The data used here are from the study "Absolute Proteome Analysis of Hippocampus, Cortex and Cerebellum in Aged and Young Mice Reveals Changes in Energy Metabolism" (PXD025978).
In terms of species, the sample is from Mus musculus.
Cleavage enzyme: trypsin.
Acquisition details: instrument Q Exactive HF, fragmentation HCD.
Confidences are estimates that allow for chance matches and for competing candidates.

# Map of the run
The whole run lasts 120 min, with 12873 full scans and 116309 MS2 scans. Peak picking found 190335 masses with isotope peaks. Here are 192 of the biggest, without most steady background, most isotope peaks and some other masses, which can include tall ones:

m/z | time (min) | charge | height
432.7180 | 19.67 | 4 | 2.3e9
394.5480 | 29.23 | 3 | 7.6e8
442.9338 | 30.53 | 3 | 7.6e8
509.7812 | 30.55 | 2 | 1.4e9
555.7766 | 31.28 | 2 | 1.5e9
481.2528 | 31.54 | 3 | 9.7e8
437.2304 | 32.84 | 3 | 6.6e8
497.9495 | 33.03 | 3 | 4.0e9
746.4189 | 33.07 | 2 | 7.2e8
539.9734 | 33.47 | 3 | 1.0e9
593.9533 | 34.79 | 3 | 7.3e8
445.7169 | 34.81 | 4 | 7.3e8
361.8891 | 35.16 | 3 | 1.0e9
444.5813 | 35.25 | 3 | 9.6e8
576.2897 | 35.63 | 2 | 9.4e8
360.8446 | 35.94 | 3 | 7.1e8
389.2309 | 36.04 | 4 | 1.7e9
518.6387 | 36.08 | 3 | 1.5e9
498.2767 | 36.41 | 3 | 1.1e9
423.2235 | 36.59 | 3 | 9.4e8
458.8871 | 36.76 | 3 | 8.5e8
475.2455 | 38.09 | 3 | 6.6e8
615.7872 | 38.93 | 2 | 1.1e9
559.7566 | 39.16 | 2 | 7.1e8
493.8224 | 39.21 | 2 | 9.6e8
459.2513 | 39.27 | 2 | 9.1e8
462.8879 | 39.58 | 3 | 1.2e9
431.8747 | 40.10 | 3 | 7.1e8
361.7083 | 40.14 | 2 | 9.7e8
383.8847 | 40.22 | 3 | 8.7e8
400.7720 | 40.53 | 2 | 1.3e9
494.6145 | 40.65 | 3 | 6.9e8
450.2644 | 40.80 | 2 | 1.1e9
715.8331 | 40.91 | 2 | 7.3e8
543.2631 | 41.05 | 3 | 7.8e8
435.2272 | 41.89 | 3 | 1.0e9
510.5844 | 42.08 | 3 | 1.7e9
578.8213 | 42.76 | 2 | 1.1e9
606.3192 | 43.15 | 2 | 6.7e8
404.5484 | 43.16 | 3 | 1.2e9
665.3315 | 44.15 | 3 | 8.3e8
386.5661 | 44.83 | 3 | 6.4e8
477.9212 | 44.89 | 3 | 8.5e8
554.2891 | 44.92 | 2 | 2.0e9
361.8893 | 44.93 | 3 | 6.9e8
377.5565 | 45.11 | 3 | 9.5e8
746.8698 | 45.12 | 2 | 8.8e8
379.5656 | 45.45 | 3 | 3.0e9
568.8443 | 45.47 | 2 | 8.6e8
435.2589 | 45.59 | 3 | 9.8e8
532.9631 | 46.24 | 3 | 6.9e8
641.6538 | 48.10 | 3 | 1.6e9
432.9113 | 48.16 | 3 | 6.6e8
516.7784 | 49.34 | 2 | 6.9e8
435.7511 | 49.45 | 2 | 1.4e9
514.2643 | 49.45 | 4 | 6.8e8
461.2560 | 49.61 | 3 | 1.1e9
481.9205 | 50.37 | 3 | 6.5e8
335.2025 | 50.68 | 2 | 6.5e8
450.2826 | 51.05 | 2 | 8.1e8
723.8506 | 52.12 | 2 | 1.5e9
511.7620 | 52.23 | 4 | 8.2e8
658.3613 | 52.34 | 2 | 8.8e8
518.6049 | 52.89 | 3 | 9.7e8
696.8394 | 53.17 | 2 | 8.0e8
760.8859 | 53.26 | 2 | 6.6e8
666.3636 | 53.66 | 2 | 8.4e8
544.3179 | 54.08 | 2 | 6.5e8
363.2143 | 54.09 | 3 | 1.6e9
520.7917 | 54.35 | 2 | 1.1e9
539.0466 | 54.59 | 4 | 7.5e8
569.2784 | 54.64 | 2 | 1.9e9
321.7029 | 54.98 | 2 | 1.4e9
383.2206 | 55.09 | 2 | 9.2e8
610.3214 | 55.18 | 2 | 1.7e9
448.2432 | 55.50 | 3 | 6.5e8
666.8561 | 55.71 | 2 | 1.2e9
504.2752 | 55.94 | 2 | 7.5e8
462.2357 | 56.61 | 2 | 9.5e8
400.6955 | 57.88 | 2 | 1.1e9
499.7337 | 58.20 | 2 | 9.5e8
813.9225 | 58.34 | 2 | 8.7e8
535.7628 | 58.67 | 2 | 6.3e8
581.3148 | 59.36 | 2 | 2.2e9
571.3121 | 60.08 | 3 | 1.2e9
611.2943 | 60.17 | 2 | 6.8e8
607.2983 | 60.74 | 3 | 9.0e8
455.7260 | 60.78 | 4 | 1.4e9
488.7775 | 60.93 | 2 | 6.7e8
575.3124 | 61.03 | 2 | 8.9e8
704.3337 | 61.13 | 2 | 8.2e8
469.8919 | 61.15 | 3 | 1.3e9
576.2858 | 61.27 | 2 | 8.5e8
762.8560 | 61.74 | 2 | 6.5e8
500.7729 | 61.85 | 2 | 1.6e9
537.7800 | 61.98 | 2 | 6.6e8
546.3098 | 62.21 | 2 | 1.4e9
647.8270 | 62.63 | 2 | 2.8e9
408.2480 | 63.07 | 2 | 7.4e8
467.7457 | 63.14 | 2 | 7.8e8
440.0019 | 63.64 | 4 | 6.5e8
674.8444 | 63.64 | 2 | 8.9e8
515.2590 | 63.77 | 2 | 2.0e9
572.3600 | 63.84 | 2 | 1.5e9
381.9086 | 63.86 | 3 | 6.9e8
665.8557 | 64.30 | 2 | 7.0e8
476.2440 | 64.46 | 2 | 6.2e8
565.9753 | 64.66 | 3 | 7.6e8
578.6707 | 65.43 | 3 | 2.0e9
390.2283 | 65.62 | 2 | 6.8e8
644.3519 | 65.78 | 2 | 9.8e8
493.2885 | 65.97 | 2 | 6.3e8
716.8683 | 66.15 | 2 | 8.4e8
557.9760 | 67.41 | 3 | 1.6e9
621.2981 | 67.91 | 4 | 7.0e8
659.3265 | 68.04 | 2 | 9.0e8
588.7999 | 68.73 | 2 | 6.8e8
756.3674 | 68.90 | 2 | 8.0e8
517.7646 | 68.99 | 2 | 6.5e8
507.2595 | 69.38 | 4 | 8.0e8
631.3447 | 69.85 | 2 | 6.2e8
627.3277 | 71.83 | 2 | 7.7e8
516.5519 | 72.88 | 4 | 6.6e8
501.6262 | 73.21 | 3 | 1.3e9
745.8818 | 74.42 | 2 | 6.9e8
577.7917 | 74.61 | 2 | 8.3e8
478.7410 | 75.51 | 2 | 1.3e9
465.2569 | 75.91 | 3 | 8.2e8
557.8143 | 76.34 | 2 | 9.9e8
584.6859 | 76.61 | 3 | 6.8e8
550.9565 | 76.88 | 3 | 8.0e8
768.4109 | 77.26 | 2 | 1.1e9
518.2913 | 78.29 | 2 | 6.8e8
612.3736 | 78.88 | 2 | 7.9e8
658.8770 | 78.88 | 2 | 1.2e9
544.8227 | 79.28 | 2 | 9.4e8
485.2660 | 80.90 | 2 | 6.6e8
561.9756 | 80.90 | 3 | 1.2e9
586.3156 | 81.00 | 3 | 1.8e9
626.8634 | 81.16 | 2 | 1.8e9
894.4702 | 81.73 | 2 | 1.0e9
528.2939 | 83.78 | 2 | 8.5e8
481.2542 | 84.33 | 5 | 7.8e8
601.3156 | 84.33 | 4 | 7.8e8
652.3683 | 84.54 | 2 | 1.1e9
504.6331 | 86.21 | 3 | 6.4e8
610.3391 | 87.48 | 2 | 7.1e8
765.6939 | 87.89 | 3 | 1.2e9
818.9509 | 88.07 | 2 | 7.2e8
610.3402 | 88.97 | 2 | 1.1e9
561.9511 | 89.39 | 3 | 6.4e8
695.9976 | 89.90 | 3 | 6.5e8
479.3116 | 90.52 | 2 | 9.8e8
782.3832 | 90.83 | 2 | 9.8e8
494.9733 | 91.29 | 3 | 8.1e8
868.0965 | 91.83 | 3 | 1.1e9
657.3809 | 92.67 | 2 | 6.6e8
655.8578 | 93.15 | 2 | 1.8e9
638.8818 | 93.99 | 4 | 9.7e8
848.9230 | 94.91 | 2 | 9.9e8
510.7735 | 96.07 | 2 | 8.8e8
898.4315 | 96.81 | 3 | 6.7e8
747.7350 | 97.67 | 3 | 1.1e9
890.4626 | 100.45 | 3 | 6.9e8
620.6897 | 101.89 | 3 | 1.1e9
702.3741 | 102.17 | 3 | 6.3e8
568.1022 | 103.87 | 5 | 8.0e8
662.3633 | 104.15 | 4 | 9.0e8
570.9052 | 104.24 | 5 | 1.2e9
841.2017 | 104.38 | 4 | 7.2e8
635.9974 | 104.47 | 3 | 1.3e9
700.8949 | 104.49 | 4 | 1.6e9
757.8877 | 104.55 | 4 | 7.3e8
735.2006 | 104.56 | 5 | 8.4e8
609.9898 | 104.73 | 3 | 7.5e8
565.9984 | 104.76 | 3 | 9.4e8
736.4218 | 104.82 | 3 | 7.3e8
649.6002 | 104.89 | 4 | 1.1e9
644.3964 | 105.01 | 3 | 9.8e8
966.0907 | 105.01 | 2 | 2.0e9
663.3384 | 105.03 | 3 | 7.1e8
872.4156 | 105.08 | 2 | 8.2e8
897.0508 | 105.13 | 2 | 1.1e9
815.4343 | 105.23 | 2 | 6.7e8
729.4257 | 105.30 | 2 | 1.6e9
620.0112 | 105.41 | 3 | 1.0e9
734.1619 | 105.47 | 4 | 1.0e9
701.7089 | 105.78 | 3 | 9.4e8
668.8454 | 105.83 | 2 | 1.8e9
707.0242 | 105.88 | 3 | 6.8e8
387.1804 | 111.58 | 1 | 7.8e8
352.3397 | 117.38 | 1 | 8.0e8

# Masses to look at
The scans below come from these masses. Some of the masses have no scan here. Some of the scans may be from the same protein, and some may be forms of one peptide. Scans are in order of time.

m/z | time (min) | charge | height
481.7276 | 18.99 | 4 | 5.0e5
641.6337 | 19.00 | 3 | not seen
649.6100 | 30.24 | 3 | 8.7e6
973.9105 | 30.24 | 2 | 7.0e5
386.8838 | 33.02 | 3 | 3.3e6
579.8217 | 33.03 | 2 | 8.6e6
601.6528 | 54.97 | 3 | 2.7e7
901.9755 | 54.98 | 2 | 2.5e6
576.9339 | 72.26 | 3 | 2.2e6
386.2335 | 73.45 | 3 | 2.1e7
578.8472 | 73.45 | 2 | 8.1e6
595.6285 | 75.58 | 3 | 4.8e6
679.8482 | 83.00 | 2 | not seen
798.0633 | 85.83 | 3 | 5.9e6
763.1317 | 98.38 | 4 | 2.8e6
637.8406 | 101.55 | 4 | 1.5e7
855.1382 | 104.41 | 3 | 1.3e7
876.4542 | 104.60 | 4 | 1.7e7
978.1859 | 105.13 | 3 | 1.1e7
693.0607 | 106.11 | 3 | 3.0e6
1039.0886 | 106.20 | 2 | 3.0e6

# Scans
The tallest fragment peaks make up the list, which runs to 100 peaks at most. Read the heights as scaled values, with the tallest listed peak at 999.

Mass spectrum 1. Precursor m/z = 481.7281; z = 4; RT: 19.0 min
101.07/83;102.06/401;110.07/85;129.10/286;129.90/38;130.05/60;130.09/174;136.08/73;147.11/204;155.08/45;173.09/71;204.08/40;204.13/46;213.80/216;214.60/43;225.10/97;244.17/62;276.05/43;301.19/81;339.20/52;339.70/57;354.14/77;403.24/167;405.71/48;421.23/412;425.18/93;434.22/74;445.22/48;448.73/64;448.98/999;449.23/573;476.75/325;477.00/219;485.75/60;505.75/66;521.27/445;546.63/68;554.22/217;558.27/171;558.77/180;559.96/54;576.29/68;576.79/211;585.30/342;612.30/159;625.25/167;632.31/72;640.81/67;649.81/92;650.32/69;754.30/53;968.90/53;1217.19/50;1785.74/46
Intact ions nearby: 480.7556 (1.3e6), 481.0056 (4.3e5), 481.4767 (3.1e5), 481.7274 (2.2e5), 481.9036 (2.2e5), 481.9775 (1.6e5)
Putative IDs:
* SHEAEAEQAEPRSAEGPK picked at isotope +1	near certain, 99%
Protein: Protein MANBAL (Manbal, Q9D8X0)
Fragment ions: imm. Q 101.07; imm. E 102.06; imm. H 110.07; y(1)-H2O 129.10; y(1)-NH3 130.09; y(1) 147.11; int(GP) 155.08; b(2) 225.10; y(2) 244.17; y(3) 301.19; b(3) 354.14; y(8)(2+) 421.23; b(4) 425.18; y(9)-H2O(2+) 476.75; y(9)(2+) 485.75; y(10)(2+) 521.27; b(5) 554.22; y(11)-H2O(2+) 576.29; y(11)-NH3(2+) 576.79; y(11)(2+) 585.30; b(6) 625.25; y(12)-H2O(2+) 640.81; y(12)(2+) 649.81; b(7) 754.30

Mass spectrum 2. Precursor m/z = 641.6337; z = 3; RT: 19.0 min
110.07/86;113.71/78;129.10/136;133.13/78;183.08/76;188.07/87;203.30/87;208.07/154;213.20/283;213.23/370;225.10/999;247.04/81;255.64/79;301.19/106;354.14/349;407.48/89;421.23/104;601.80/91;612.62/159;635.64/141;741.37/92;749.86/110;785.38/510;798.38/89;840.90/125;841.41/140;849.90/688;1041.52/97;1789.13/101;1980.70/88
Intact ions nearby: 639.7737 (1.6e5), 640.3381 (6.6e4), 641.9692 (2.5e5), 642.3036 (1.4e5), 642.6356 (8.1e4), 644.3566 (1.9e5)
Putative IDs:
* SHEAEAEQAEPRSAEGPK	very likely, 90%
Protein: Protein MANBAL (Manbal, Q9D8X0)
Fragment ions: imm. H 110.07; y(1)-H2O 129.10; b(2) 225.10; y(3) 301.19; b(3) 354.14; y(8)(2+) 421.23; y(17)(3+) 612.62; y(14)(2+) 749.86; y(15)(2+) 785.38; y(16)-H2O(2+) 840.90; y(16)(2+) 849.90; y(10) 1041.52

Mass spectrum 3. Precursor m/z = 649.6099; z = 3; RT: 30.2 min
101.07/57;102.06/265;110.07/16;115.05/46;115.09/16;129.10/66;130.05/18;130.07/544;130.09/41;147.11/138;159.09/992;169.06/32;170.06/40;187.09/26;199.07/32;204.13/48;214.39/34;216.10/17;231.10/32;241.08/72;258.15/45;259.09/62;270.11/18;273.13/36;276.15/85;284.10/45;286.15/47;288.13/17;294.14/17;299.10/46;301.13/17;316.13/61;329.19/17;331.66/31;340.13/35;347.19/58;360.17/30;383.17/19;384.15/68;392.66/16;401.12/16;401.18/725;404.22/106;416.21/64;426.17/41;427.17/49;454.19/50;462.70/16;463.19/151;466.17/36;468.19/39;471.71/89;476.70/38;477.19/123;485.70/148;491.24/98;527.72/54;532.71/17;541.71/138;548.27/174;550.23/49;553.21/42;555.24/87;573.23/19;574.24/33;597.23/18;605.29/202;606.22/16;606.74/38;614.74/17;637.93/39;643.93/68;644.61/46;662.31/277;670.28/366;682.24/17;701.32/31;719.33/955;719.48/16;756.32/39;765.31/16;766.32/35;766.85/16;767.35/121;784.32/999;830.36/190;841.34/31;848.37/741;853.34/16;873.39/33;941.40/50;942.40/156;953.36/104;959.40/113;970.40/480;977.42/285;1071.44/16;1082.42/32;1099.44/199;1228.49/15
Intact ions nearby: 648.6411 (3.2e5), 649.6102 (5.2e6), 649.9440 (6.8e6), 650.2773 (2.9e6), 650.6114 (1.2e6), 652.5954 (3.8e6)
Putative IDs:
* REDPGDNWEEGGGGSGAEK	near certain, 99%
Protein: Protein CDV3 (Cdv3, Q4VAA2)
Fragment ions: imm. E 102.06; int(GG) 115.05; y(1)-H2O 129.10; y(1)-NH3 130.09; y(1) 147.11; imm. W 159.09; int(SGA) 216.10; int(EE-CO) 231.10; int(EE-H2O) 241.08; y(2)-H2O 258.15; int(EE) 259.09; int(DPG) 270.11; int(NW-CO) 273.13; y(2) 276.15; b(2) 286.15; int(WE-CO) 288.13; y(7)-H2O(2+) 294.14; int(NW) 301.13; int(WE) 316.13; y(8)(2+) 331.66; y(3) 347.19; y(9)(2+) 360.17; b(3)-H2O 383.17; b(3)-NH3 384.15; b(7)(2+) 392.66; b(3) 401.18; y(4) 404.22; b(8)-H2O(2+) 476.70; b(8)-NH3(2+) 477.19; b(8)(2+) 485.70; y(5) 491.24; b(9)-NH3(2+) 541.71; y(6) 548.27; b(9)(2+) 550.23; y(7) 605.29; b(10)(2+) 614.74; p-NH3(3+) 643.93; y(8) 662.31; b(6) 670.28; y(9)-H2O 701.32; y(9) 719.33; y(16)-NH3(2+) 765.31; b(7)-H2O 766.32; b(7) 784.32; y(10)-H2O 830.36; y(10) 848.37; a(8) 942.40; y(11)-H2O 959.40; b(8) 970.40; y(11) 977.42; a(9) 1071.44; b(9)-NH3 1082.42; b(9) 1099.44; b(10) 1228.49

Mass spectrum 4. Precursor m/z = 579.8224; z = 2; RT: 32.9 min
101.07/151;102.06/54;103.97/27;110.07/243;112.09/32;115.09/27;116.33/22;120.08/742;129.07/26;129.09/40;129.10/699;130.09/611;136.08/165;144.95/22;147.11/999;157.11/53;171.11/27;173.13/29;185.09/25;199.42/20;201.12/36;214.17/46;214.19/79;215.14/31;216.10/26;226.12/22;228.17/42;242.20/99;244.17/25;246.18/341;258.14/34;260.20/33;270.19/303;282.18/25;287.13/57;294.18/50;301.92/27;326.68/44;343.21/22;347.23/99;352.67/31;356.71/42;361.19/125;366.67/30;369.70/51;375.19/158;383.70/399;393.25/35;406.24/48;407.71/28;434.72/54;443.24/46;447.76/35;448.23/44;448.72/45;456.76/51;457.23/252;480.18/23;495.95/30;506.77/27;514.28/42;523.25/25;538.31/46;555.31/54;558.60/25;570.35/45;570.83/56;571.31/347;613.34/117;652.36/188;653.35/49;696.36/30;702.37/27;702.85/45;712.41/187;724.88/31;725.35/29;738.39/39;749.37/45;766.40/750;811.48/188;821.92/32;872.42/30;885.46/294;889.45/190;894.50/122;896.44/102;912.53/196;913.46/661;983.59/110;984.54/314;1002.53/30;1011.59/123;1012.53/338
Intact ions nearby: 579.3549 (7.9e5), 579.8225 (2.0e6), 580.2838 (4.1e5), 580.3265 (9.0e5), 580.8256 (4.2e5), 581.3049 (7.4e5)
Putative IDs:
* RIPGNNNFVK	near certain, 99%
Protein: Glycerol kinase (Gk, Q64516)
Fragment ions: imm. R-NH3 112.09; imm. F 120.08; y(1)-H2O 129.10; y(1)-NH3 130.09; y(1) 147.11; y(2)-H2O 228.17; a(2) 242.20; y(2) 246.18; b(2) 270.19; b(6)(2+) 326.68; int(NFV) 361.19; b(7)-NH3(2+) 375.19; b(7)(2+) 383.70; y(3) 393.25; b(8)-H2O(2+) 448.23; b(8)-NH3(2+) 448.72; b(8)(2+) 457.23; b(9)(2+) 506.77; b(5) 538.31; p-NH3(2+) 571.31; b(6) 652.36; b(7)-NH3 749.37; b(7) 766.40; a(8) 885.46; y(8) 889.45; b(8)-NH3 896.44; b(8) 913.46; a(9) 984.54; b(9) 1012.53

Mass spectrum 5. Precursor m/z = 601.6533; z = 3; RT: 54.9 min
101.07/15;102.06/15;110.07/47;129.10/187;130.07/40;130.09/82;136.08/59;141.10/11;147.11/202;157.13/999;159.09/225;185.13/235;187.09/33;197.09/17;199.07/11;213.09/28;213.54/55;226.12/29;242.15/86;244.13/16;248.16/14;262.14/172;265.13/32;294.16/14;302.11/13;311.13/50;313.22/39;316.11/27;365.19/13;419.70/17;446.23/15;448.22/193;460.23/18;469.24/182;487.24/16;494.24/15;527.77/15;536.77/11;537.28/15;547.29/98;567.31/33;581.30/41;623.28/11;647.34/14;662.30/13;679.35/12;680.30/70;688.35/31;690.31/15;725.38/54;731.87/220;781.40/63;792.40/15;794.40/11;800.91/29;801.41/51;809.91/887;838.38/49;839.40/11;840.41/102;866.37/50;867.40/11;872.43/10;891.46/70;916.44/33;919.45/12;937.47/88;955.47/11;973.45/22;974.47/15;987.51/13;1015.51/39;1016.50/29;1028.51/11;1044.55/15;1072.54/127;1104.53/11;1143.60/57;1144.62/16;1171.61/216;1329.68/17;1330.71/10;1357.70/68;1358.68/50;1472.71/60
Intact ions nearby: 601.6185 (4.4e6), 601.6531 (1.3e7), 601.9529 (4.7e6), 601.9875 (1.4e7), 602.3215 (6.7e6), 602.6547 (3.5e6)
Putative IDs:
* AIGVSNQRETTVVWDK	near certain, 99%
Protein: Glycerol kinase (Gk, Q64516) (or a close relative)
Fragment ions: imm. Q 101.07; imm. E 102.06; y(1)-H2O 129.10; y(1)-NH3 130.09; y(1) 147.11; a(2) 157.13; imm. W 159.09; b(2) 185.13; b(3) 242.15; y(2)-H2O 244.13; y(2) 262.14; int(WD) 302.11; y(3) 448.22; y(4) 547.29; y(11)(2+) 688.35; y(12)(2+) 731.87; y(13)(2+) 781.40; y(14)-H2O(2+) 800.91; y(14)-NH3(2+) 801.41; y(14)(2+) 809.91; y(11)-H2O 1357.70; y(11)-NH3 1358.68

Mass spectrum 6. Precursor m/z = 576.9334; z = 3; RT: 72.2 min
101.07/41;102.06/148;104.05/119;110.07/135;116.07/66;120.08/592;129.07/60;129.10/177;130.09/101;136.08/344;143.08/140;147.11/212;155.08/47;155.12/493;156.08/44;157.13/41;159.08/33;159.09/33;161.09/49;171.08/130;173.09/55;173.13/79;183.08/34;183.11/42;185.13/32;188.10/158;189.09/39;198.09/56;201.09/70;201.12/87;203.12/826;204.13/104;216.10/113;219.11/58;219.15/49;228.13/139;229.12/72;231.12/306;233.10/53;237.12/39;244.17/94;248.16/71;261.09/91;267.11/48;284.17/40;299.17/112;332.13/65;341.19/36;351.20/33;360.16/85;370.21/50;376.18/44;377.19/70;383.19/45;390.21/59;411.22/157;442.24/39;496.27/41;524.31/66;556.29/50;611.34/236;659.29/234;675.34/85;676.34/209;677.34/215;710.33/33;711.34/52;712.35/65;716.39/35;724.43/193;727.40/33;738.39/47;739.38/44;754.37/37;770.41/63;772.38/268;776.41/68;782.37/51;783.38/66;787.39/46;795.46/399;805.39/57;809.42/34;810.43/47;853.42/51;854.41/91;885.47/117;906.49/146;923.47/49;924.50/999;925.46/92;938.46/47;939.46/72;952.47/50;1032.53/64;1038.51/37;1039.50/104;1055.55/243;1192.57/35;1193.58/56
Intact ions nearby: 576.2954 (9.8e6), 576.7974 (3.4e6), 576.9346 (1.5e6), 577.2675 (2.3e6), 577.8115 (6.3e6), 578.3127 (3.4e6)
Putative IDs:
* NTYGTGCFLLCNTGHK	near certain, 99%
Protein: Glycerol kinase (Gk, Q64516)
Fragment ions: imm. H 110.07; imm. F 120.08; y(1)-H2O 129.10; y(1)-NH3 130.09; imm. Y 136.08; y(1) 147.11; a(2) 188.10; b(2)-H2O 198.09; b(2) 216.10; y(2) 284.17; y(3) 341.19; y(4) 442.24; y(5) 556.29; y(6) 659.29; y(7)-H2O 754.37; y(7) 772.38; y(8) 885.47; y(9) 1032.53; y(11) 1192.57
Apparently also in the isolation window: VMEALSLYTK/2 at m/z 577.81, with b(2) 231.12; y(2) 248.16; b(3) 360.16; y(3) 411.22; y(4) 524.31; y(5) 611.34; y(6) 724.43; y(7) 795.46; y(8) 924.50; y(9) 1055.55

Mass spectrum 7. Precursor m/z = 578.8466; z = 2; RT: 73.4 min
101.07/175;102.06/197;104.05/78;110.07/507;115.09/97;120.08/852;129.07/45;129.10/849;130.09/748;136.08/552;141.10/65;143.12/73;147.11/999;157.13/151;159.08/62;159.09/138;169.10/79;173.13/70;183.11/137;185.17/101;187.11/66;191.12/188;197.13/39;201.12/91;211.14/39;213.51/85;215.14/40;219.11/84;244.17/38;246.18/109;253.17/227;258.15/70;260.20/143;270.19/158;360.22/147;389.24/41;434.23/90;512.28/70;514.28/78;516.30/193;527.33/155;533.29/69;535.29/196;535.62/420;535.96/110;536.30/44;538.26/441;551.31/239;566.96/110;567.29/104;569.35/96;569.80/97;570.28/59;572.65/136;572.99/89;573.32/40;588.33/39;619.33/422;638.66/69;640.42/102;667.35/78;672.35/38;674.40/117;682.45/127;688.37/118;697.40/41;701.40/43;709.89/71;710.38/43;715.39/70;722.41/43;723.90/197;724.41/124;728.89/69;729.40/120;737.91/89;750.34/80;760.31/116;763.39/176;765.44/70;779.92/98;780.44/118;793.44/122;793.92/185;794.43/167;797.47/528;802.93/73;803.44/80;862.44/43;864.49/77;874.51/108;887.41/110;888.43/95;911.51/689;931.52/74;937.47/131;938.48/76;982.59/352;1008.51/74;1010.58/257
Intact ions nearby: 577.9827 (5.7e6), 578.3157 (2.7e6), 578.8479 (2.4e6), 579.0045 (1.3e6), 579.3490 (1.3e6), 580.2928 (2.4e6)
Putative IDs:
* LRWLLDNVK	near certain, 99%
Protein: Glycerol kinase (Gk, Q64516)
Fragment ions: y(1)-H2O 129.10; y(1)-NH3 130.09; y(1) 147.11; imm. W 159.09; y(2) 246.18; b(2)-NH3 253.17; b(2) 270.19; y(3) 360.22; b(4) 569.35; y(5) 588.33; b(5) 682.45; b(6)-NH3 780.44; b(6) 797.47; b(7) 911.51; a(8) 982.59; b(8) 1010.58
Apparently also in the isolation window: LYRLQLSVTEVGTEK/3 at m/z 579.32, with y(4) 434.23; y(5) 533.29; b(5) 674.40; y(7) 763.39; b(7) 874.51

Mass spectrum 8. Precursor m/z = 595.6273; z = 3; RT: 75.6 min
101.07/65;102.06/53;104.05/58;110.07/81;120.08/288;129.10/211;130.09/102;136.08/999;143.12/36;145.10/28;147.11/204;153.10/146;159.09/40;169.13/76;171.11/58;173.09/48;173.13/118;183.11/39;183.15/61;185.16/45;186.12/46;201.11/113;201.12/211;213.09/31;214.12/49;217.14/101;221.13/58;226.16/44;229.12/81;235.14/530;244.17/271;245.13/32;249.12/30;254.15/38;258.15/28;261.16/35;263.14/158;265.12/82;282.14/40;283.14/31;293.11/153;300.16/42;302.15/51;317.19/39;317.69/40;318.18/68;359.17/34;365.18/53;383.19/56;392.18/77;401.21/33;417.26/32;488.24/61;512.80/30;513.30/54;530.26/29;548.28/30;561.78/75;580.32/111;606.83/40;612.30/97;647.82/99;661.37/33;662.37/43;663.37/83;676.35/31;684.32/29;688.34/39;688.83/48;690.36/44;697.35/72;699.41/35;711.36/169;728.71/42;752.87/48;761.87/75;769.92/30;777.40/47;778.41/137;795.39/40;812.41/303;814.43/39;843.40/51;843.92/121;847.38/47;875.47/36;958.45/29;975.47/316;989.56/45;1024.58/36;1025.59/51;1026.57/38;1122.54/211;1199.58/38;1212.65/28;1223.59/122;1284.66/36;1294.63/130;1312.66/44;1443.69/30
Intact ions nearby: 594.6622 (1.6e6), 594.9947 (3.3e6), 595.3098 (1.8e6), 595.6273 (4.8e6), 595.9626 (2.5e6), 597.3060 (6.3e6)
Putative IDs:
* VYEVATFYTMYNRK	near certain, 99%
Protein: NADH dehydrogenase [ubiquinone] flavoprotein 2, mitochondrial (Ndufv2, Q9D6J6)
Fragment ions: imm. E 102.06; imm. M 104.05; imm. F 120.08; y(1)-H2O 129.10; y(1)-NH3 130.09; imm. Y 136.08; int(VA-CO) 143.12; int(AT-CO) 145.10; y(1) 147.11; int(VA) 171.11; int(AT) 173.09; int(TF-CO) 221.13; a(2) 235.14; int(TF) 249.12; b(2) 263.14; int(YT) 265.12; int(EVA-H2O) 282.14; int(YE) 293.11; int(EVA) 300.16; b(3) 392.18; y(3) 417.26; y(7)(2+) 488.24; y(8)(2+) 561.78; y(4) 580.32; y(9)(2+) 612.30; y(10)(2+) 647.82; y(11)-H2O(2+) 688.34; y(11)(2+) 697.35; y(5) 711.36; y(12)-H2O(2+) 752.87; y(12)(2+) 761.87; y(6) 812.41; y(13)(2+) 843.40; y(7)-NH3 958.45; y(7) 975.47; y(8) 1122.54; y(9) 1223.59; y(10) 1294.63

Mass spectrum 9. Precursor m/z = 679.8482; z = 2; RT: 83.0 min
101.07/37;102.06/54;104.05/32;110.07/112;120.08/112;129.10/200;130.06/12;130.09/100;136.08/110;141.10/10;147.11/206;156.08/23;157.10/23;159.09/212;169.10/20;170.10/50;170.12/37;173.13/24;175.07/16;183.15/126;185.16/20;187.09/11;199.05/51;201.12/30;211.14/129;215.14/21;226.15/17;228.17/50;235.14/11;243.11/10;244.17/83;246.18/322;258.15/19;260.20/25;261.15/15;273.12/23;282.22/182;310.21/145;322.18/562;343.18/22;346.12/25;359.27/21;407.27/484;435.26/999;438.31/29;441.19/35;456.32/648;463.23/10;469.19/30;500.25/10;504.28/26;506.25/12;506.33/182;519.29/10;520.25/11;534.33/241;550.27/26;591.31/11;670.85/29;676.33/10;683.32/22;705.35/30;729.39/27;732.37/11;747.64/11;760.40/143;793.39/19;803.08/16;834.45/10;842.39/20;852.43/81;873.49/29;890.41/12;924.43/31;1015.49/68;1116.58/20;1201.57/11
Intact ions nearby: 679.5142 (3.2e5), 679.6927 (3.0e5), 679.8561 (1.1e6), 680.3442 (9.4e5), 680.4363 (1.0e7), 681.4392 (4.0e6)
Putative IDs:
* QNGWLPISAMNK	very likely, 90%
Protein: NADH dehydrogenase [ubiquinone] flavoprotein 2, mitochondrial (Ndufv2, Q9D6J6)
Fragment ions: a(1) 101.07; imm. M 104.05; y(1)-H2O 129.10; y(1)-NH3 130.09; y(1) 147.11; imm. W 159.09; b(2) 243.11; y(2) 261.15; y(4) 463.23; b(4)-NH3 469.19; y(5) 550.27; p-H2O(2+) 670.85; y(7) 760.40; y(8) 873.49; y(10) 1116.58

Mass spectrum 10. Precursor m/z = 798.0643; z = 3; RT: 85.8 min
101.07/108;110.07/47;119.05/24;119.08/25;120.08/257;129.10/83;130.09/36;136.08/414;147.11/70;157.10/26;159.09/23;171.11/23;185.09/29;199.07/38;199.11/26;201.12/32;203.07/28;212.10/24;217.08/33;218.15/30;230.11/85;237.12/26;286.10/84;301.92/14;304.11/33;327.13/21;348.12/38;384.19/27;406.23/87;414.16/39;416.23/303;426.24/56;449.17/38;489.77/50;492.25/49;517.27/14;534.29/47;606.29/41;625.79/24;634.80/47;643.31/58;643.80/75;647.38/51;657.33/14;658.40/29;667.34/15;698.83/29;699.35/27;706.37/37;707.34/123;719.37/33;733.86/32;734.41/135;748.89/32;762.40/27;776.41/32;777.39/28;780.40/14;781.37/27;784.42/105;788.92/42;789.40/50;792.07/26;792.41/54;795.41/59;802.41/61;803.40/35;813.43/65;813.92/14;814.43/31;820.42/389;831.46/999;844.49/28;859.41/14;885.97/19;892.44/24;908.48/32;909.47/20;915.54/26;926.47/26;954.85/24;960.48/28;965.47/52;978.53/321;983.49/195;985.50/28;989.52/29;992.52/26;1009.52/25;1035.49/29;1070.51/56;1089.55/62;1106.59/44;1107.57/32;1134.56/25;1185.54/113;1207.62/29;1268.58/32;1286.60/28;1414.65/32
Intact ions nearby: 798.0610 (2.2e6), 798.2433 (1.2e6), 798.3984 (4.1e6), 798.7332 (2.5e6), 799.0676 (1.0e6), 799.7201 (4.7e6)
Putative IDs:
* TPQGPPEIYSDTQFPSLQSTAK	very likely, 95%
Protein: Protein CDV3 (Cdv3, Q4VAA2)
Fragment ions: imm. Q 101.07; imm. F 120.08; y(1)-H2O 129.10; y(1)-NH3 130.09; imm. Y 136.08; y(1) 147.11; int(PS-CO) 157.10; a(2) 171.11; int(PS) 185.09; int(DT-H2O) 199.07; b(2) 199.11; y(2)-NH3 201.12; int(SD) 203.07; int(TQ-H2O) 212.10; int(DT) 217.08; y(2) 218.15; int(TQ) 230.11; int(SDT-H2O) 286.10; int(SDT) 304.11; b(4) 384.19; y(4) 406.23; y(8)(2+) 416.23; int(PSLQ) 426.24; y(9)(2+) 489.77; y(5)-NH3 517.27; y(5) 534.29; int(PQGPPE) 606.29; y(6) 647.38; b(7) 707.34; y(7) 734.41; p-H2O(3+) 792.07; b(8)-H2O 802.41; b(8)-NH3 803.40; y(8)-NH3 814.43; b(8) 820.42; y(8) 831.46; b(9)-H2O 965.47; y(9) 978.53; b(9) 983.49; b(10) 1070.51; y(10)-NH3 1089.55; y(10) 1106.59; b(11) 1185.54; y(11) 1207.62; b(12)-H2O 1268.58; b(12) 1286.60; b(13) 1414.65

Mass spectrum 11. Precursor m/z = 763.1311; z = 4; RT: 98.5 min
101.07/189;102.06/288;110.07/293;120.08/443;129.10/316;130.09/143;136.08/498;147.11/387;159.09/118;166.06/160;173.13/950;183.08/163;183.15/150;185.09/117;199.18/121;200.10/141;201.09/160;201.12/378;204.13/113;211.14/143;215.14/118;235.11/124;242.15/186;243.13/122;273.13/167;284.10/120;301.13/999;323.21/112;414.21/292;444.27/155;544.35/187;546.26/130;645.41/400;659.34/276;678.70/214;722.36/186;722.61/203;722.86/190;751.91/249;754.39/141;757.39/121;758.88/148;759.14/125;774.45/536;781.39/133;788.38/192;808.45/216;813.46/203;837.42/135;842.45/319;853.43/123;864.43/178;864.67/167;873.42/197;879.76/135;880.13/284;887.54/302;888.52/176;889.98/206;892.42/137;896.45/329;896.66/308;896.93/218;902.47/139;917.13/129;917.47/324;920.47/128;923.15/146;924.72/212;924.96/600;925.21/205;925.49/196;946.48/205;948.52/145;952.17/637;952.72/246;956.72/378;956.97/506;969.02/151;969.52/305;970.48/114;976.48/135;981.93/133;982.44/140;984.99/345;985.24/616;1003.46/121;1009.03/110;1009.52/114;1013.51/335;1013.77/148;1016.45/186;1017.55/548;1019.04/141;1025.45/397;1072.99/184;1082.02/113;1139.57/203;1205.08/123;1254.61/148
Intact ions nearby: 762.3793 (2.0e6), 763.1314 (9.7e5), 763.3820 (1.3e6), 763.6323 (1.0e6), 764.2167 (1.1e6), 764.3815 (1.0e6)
Putative IDs:
* YHIQVCTTTPCM[+15.9949]LRD[-18.0106]SDSILETLQRK	long shot, 10%
* YHIQVCTTTPCM[+15.9949]LRDSD[-18.0106]SILETLQRK	long shot, 10%
* YHIQVCT[-18.0106]TTPCM[+15.9949]LRDSDSILETLQRK	long shot, 5%
* YHIQVCTT[-18.0106]TPCM[+15.9949]LRDSDSILETLQRK	long shot, 5%
Protein: NADH dehydrogenase [ubiquinone] flavoprotein 2, mitochondrial (Ndufv2, Q9D6J6), if the peptide is right
Fragment ions (first sequence): imm. Q 101.07; imm. E 102.06; imm. H 110.07; y(1)-H2O 129.10; y(1)-NH3 130.09; imm. Y 136.08; y(1) 147.11; a(2) 273.13; b(2) 301.13; y(5)(2+) 323.21; b(3) 414.21; y(7)(2+) 444.27; y(4) 544.35; y(5) 645.41; y(25)(4+) 722.36; y(25)(4+) 13C 722.61; y(25)(4+) 13C2 722.86; p-NH3(4+) 758.88; p-NH3(4+) 13C 759.14; y(6) 774.45; y(7) 887.54; y(24)(3+) 917.13; y(24)(3+) 13C 917.47; b(17)(2+) 981.93; b(18)-H2O(2+) 1016.45; b(18)(2+) 1025.45; b(19)-H2O(2+) 1072.99; y(21)(2+) 1205.08; y(22)(2+) 1254.61

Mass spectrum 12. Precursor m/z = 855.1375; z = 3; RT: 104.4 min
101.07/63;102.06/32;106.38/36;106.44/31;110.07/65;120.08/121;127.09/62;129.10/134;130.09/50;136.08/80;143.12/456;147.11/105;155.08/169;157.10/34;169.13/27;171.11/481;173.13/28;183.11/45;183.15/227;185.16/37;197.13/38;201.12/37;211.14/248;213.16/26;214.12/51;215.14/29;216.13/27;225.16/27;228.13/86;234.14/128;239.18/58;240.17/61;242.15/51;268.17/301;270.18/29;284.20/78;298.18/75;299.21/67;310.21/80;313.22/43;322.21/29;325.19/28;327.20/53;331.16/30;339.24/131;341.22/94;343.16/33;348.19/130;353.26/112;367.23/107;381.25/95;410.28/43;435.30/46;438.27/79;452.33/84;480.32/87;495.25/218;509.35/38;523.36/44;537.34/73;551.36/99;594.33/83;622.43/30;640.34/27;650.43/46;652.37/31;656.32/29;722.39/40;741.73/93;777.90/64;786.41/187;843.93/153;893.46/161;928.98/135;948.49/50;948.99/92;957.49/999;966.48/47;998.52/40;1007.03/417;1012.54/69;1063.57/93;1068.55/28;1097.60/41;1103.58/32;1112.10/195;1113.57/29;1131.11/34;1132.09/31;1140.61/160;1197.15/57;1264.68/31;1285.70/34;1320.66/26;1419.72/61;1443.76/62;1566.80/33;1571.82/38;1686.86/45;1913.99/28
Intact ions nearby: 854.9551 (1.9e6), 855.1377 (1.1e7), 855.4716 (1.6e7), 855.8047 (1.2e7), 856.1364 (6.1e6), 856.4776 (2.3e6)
Putative IDs:
* AVLGPLVGAVDQGTSSTRFLVFNSK	near certain, 99%
Protein: Glycerol kinase (Gk, Q64516)
Fragment ions: imm. Q 101.07; imm. F 120.08; int(GP-CO) 127.09; y(1)-H2O 129.10; y(1)-NH3 130.09; a(2) 143.12; y(1) 147.11; int(GP) 155.08; int(VG) 157.10; b(2) 171.11; int(PL-CO) 183.15; int(VL-CO) 185.16; int(PL) 211.14; int(VL) 213.16; y(2)-H2O 216.13; int(VGA) 228.13; y(2) 234.14; int(LGP) 268.17; int(VLG) 270.18; b(3) 284.20; int(PLV) 310.21; a(4) 313.22; int(VGAV) 327.20; y(3)-NH3 331.16; b(4) 341.22; int(VDQ) 343.16; y(3) 348.19; int(VLGP) 367.23; int(LGPL) 381.25; a(5) 410.28; b(5) 438.27; y(4) 495.25; a(6) 523.36; int(PLVGAV) 537.34; b(6) 551.36; y(5) 594.33; a(7) 622.43; b(7) 650.43; y(13)(2+) 722.39; y(14)-NH3(2+) 777.90; y(14)(2+) 786.41; y(15)(2+) 843.93; y(16)(2+) 893.46; y(18)-H2O(2+) 948.49; y(18)-NH3(2+) 948.99; y(18)(2+) 957.49; y(19)-NH3(2+) 998.52; y(19)(2+) 1007.03; y(20)(2+) 1063.57; y(21)-NH3(2+) 1103.58; y(21)(2+) 1112.10; y(22)-NH3(2+) 1132.09; y(22)(2+) 1140.61; y(23)(2+) 1197.15; y(11) 1285.70; y(13) 1443.76; y(14) 1571.82; y(15) 1686.86; y(18) 1913.99

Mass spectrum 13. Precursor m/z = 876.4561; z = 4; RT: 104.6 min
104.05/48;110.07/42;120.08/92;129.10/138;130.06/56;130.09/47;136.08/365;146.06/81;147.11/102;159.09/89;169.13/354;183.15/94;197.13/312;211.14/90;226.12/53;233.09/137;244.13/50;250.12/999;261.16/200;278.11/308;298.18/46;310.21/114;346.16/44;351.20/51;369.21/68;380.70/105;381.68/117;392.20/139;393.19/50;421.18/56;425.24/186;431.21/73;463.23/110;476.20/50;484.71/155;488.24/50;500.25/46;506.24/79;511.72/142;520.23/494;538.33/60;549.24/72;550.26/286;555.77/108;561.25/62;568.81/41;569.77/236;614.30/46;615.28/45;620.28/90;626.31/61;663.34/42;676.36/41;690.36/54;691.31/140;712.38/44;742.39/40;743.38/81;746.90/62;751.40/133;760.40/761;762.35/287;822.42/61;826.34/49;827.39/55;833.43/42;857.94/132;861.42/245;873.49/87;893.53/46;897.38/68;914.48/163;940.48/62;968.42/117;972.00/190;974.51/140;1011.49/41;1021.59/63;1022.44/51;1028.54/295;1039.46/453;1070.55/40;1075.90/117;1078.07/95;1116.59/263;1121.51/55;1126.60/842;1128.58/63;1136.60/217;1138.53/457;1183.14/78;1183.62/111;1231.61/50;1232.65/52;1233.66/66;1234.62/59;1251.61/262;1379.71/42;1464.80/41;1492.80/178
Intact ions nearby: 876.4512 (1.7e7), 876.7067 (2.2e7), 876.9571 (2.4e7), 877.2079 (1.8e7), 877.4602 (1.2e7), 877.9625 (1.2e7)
Relative to scan 9, the neutral mass is about 2144.11 Da heavier. Shared peaks include scan 9's y(1), y(2), y(4), y(5), y(7), y(8) and y(10).
Putative IDs:
* NYPEGHQAAAVLPVLDLAQRQN[+0.9840]GWLPISAMNK	near certain, 98%
Protein: NADH dehydrogenase [ubiquinone] flavoprotein 2, mitochondrial (Ndufv2, Q9D6J6)
Fragment ions: imm. M 104.05; imm. H 110.07; y(1)-H2O 129.10; y(1)-NH3 130.09; imm. Y 136.08; y(1) 147.11; imm. W 159.09; int(PV-CO) 169.13; int(LP-CO) 183.15; int(PV) 197.13; int(LP) 211.14; y(2)-NH3 244.13; a(2) 250.12; y(2) 261.16; b(2) 278.11; int(PIS) 298.18; int(VLP) 310.21; int(PISA) 369.21; y(7)(2+) 380.70; y(3) 392.20; int(PEGH) 421.18; int(PVLD) 425.24; y(4) 463.23; b(9)-NH3(2+) 476.20; b(9)(2+) 484.71; int(PISAM) 500.25; b(10)-NH3(2+) 511.72; b(10)(2+) 520.23; int(PVLDL) 538.33; int(PEGHQ) 549.24; y(5) 550.26; b(11)-NH3(2+) 561.25; b(11)(2+) 569.77; int(PISAMN) 614.30; int(PEGHQA) 620.28; b(12)(2+) 626.31; y(6) 663.34; y(7)-H2O 742.39; y(7)-NH3 743.38; y(20)(3+) 751.40; y(7) 760.40; y(14)(2+) 822.42; b(7) 826.34; y(15)(2+) 857.94; y(8) 873.49; b(8) 897.38; y(16)(2+) 914.48; b(9) 968.42; y(17)(2+) 972.00; b(10)-NH3 1022.44; y(18)(2+) 1028.54; b(10) 1039.46; y(30)(3+) 1075.90; y(19)(2+) 1078.07; y(10) 1116.59; b(11)-NH3 1121.51; y(20)(2+) 1126.60; b(21)(2+) 1136.60; b(11) 1138.53; y(21)(2+) 1183.14; y(11) 1231.61; b(12) 1251.61

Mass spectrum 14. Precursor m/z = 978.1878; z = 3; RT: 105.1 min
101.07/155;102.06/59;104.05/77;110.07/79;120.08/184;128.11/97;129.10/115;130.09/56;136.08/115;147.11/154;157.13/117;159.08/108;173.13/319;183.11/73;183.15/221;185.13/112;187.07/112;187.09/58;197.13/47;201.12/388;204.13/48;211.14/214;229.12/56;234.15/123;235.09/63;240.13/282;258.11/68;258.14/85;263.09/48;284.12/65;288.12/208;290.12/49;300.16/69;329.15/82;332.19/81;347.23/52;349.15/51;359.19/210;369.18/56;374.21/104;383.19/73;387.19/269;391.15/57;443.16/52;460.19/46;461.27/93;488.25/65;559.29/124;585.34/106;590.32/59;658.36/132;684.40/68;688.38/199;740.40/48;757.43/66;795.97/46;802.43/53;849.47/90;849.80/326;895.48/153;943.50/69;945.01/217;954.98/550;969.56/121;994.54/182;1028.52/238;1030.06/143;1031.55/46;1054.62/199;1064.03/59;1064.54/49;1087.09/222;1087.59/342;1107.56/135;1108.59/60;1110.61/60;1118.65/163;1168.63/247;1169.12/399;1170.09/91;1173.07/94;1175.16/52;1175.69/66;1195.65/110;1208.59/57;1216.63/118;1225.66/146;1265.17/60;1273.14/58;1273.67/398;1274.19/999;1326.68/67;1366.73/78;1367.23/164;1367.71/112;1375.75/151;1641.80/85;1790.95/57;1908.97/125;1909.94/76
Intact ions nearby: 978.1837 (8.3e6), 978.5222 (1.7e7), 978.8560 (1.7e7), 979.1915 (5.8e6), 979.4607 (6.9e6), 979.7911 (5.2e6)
Putative IDs:
* VTGEPLYNAVVWLDLRTQSTVENLSK	near certain, 99%
Protein: Glycerol kinase (Gk, Q64516)
Fragment ions: imm. Q 101.07; imm. E 102.06; y(1)-H2O 129.10; y(1)-NH3 130.09; imm. Y 136.08; y(1) 147.11; a(2) 173.13; b(2)-H2O 183.11; b(2) 201.12; y(2) 234.15; b(3)-H2O 240.13; b(3) 258.14; int(GEP) 284.12; int(TGE) 288.12; y(3) 347.23; int(YNA) 349.15; a(4) 359.19; b(4)-H2O 369.18; int(PLY) 374.21; b(4) 387.19; y(4) 461.27; int(PLYN) 488.25; int(PLYNA) 559.29; y(5) 590.32; int(PLYNAV) 658.36; y(12)(2+) 688.38; y(14)(2+) 802.43; y(15)(2+) 895.48; y(16)(2+) 945.01; y(17)(2+) 994.54; y(18)(2+) 1030.06; y(19)(2+) 1087.09; y(19)(2+) 13C 1087.59; y(20)(2+) 1168.63; y(20)(2+) 13C 1169.12; y(22)-NH3(2+) 1265.17; y(22)(2+) 1273.67; y(24)(2+) 1366.73; y(24)(2+) 13C 1367.23; y(12) 1375.75

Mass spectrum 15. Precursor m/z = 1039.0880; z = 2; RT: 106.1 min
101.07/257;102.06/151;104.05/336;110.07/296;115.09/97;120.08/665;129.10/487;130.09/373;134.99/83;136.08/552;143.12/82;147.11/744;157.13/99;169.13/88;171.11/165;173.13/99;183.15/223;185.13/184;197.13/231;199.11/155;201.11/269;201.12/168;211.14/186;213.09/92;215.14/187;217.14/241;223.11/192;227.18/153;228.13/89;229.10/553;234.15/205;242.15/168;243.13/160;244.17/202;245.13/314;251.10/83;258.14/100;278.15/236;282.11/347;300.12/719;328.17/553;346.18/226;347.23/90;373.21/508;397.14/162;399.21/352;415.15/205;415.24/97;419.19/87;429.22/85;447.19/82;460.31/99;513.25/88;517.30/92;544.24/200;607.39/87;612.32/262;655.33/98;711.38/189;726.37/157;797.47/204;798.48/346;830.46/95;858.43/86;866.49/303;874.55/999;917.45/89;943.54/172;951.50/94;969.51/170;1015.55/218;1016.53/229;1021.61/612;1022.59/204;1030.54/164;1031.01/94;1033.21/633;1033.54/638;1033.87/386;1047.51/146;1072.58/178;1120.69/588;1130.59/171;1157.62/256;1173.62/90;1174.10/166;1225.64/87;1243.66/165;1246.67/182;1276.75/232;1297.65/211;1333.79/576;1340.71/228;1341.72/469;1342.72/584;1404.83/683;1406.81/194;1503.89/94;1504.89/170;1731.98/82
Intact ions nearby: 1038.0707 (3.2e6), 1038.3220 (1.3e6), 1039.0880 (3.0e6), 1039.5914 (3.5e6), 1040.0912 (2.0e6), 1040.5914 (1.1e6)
Putative IDs:
* MLTPMVAGGVVFPGLFLLSK	near certain, 99%
Protein: Ceramide synthase (Tlcd3b, Q7TNV1)
Fragment ions: imm. M 104.05; imm. F 120.08; y(1)-H2O 129.10; y(1)-NH3 130.09; y(1) 147.11; a(2) 217.14; int(VAG) 228.13; y(2) 234.15; b(2) 245.13; b(3)-H2O 328.17; b(3) 346.18; y(3) 347.23; int(PMVA) 399.21; int(FPGL) 415.24; int(TPMV) 429.22; y(4) 460.31; int(PMVAGG) 513.25; y(5) 607.39; b(6)-H2O 655.33; b(7)-H2O 726.37; b(9) 858.43; y(17)(2+) 866.49; y(8) 874.55; y(9) 1021.61; y(10) 1120.69; y(12) 1276.75; y(13) 1333.79; y(14) 1404.83; y(15) 1503.89; y(15) 13C 1504.89; y(17) 1731.98

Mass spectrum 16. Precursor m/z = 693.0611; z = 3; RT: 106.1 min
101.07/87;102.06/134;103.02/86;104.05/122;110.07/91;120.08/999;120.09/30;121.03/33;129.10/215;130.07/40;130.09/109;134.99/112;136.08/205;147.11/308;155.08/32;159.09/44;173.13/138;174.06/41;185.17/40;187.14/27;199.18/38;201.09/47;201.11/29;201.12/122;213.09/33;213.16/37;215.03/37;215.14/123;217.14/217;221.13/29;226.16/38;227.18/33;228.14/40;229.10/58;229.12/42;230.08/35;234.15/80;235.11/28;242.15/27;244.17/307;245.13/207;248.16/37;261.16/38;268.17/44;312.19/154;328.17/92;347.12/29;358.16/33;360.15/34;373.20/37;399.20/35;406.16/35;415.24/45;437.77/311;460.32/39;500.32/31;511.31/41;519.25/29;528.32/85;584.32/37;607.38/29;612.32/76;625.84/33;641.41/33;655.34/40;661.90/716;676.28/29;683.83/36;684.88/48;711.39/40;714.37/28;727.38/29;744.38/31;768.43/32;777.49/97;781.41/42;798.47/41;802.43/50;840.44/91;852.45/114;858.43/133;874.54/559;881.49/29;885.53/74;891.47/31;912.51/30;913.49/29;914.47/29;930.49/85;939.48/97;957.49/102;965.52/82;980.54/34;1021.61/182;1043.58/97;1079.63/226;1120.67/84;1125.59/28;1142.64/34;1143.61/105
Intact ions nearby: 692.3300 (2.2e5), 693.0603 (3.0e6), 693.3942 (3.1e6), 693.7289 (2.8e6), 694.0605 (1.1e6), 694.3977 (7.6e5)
The same neutral mass as scan 15, at another charge and at about the same time. Shared peaks include that scan's b(9), y(1), y(2), y(4), y(5), y(8), y(9) and y(10).
Putative IDs:
* MLTPMVAGGVVFPGLFLLSK	near certain, 99%
Protein: Ceramide synthase (Tlcd3b, Q7TNV1)
Fragment ions: imm. M 104.05; imm. F 120.08; y(1)-H2O 129.10; y(1)-NH3 130.09; y(1) 147.11; int(PG) 155.08; int(LS-CO) 173.13; int(LT-CO) 187.14; int(LL-CO) 199.18; int(LS) 201.12; int(LT) 215.14; a(2) 217.14; int(LL) 227.18; int(VAG) 228.14; y(2) 234.15; b(2) 245.13; int(LF) 261.16; int(PGL) 268.17; int(LTP) 312.19; b(3)-H2O 328.17; int(PMVA) 399.20; int(FPGL) 415.24; y(8)(2+) 437.77; y(4) 460.32; y(9)(2+) 511.31; int(PGLFL) 528.32; y(5) 607.38; int(PGLFLL) 641.41; b(6)-H2O 655.34; b(7) 744.38; y(7) 777.49; b(9) 858.43; y(8) 874.54; b(10)-H2O 939.48; b(10) 957.49; y(9) 1021.61; y(10) 1120.67

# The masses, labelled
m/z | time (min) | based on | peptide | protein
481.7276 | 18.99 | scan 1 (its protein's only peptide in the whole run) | SHEAEAEQAEPRSAEGPK picked at isotope +1 | Manbal (rests on one peptide)
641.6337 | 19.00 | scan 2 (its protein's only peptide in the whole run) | SHEAEAEQAEPRSAEGPK | Manbal (rests on one peptide)
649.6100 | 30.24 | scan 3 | REDPGDNWEEGGGGSGAEK | Cdv3
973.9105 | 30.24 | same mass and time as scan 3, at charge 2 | REDPGDNWEEGGGGSGAEK | Cdv3
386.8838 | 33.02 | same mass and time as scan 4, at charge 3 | RIPGNNNFVK | Gk
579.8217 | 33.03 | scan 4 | RIPGNNNFVK | Gk
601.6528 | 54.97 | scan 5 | AIGVSNQRETTVVWDK | Gk (or a close relative)
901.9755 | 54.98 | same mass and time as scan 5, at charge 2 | AIGVSNQRETTVVWDK | Gk (or a close relative)
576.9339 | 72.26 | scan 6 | NTYGTGCFLLCNTGHK | Gk
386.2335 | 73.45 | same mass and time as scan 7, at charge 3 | LRWLLDNVK | Gk
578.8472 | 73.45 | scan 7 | LRWLLDNVK | Gk
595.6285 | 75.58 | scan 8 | VYEVATFYTMYNRK | Ndufv2
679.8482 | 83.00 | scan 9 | QNGWLPISAMNK | Ndufv2
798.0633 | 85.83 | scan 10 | TPQGPPEIYSDTQFPSLQSTAK | Cdv3
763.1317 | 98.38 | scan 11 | YHIQVCTTTPCM[+15.9949]LRD[-18.0106]SDSILETLQRK (only a guess) | Ndufv2, if the peptide is right
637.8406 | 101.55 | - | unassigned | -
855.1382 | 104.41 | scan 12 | AVLGPLVGAVDQGTSSTRFLVFNSK | Gk
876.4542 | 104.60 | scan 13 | NYPEGHQAAAVLPVLDLAQRQN[+0.9840]GWLPISAMNK | Ndufv2
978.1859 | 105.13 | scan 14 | VTGEPLYNAVVWLDLRTQSTVENLSK | Gk
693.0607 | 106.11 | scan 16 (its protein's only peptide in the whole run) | MLTPMVAGGVVFPGLFLLSK | Tlcd3b (rests on one peptide)
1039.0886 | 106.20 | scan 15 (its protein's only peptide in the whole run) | MLTPMVAGGVVFPGLFLLSK | Tlcd3b (rests on one peptide)

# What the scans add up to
- Scans 3 and 10: 2 peptides of Protein CDV3 (Cdv3, Q4VAA2). These scans cover residues 141-159 and 205-226 of its 281 residues.
- Scans 4, 5, 6, 7, 12 and 14: 6 peptides of Glycerol kinase (Gk, Q64516). These scans cover residues 7-31, 87-138, 154-162 and 283-298 of its 559 residues. 1 of the peptides could also come from a close relative.
- Scans 8, 9 and 13: 3 peptides of NADH dehydrogenase [ubiquinone] flavoprotein 2, mitochondrial (Ndufv2, Q9D6J6). These scans cover residues 68-99 and 111-124 of its 248 residues. Scan 11 may belong here too.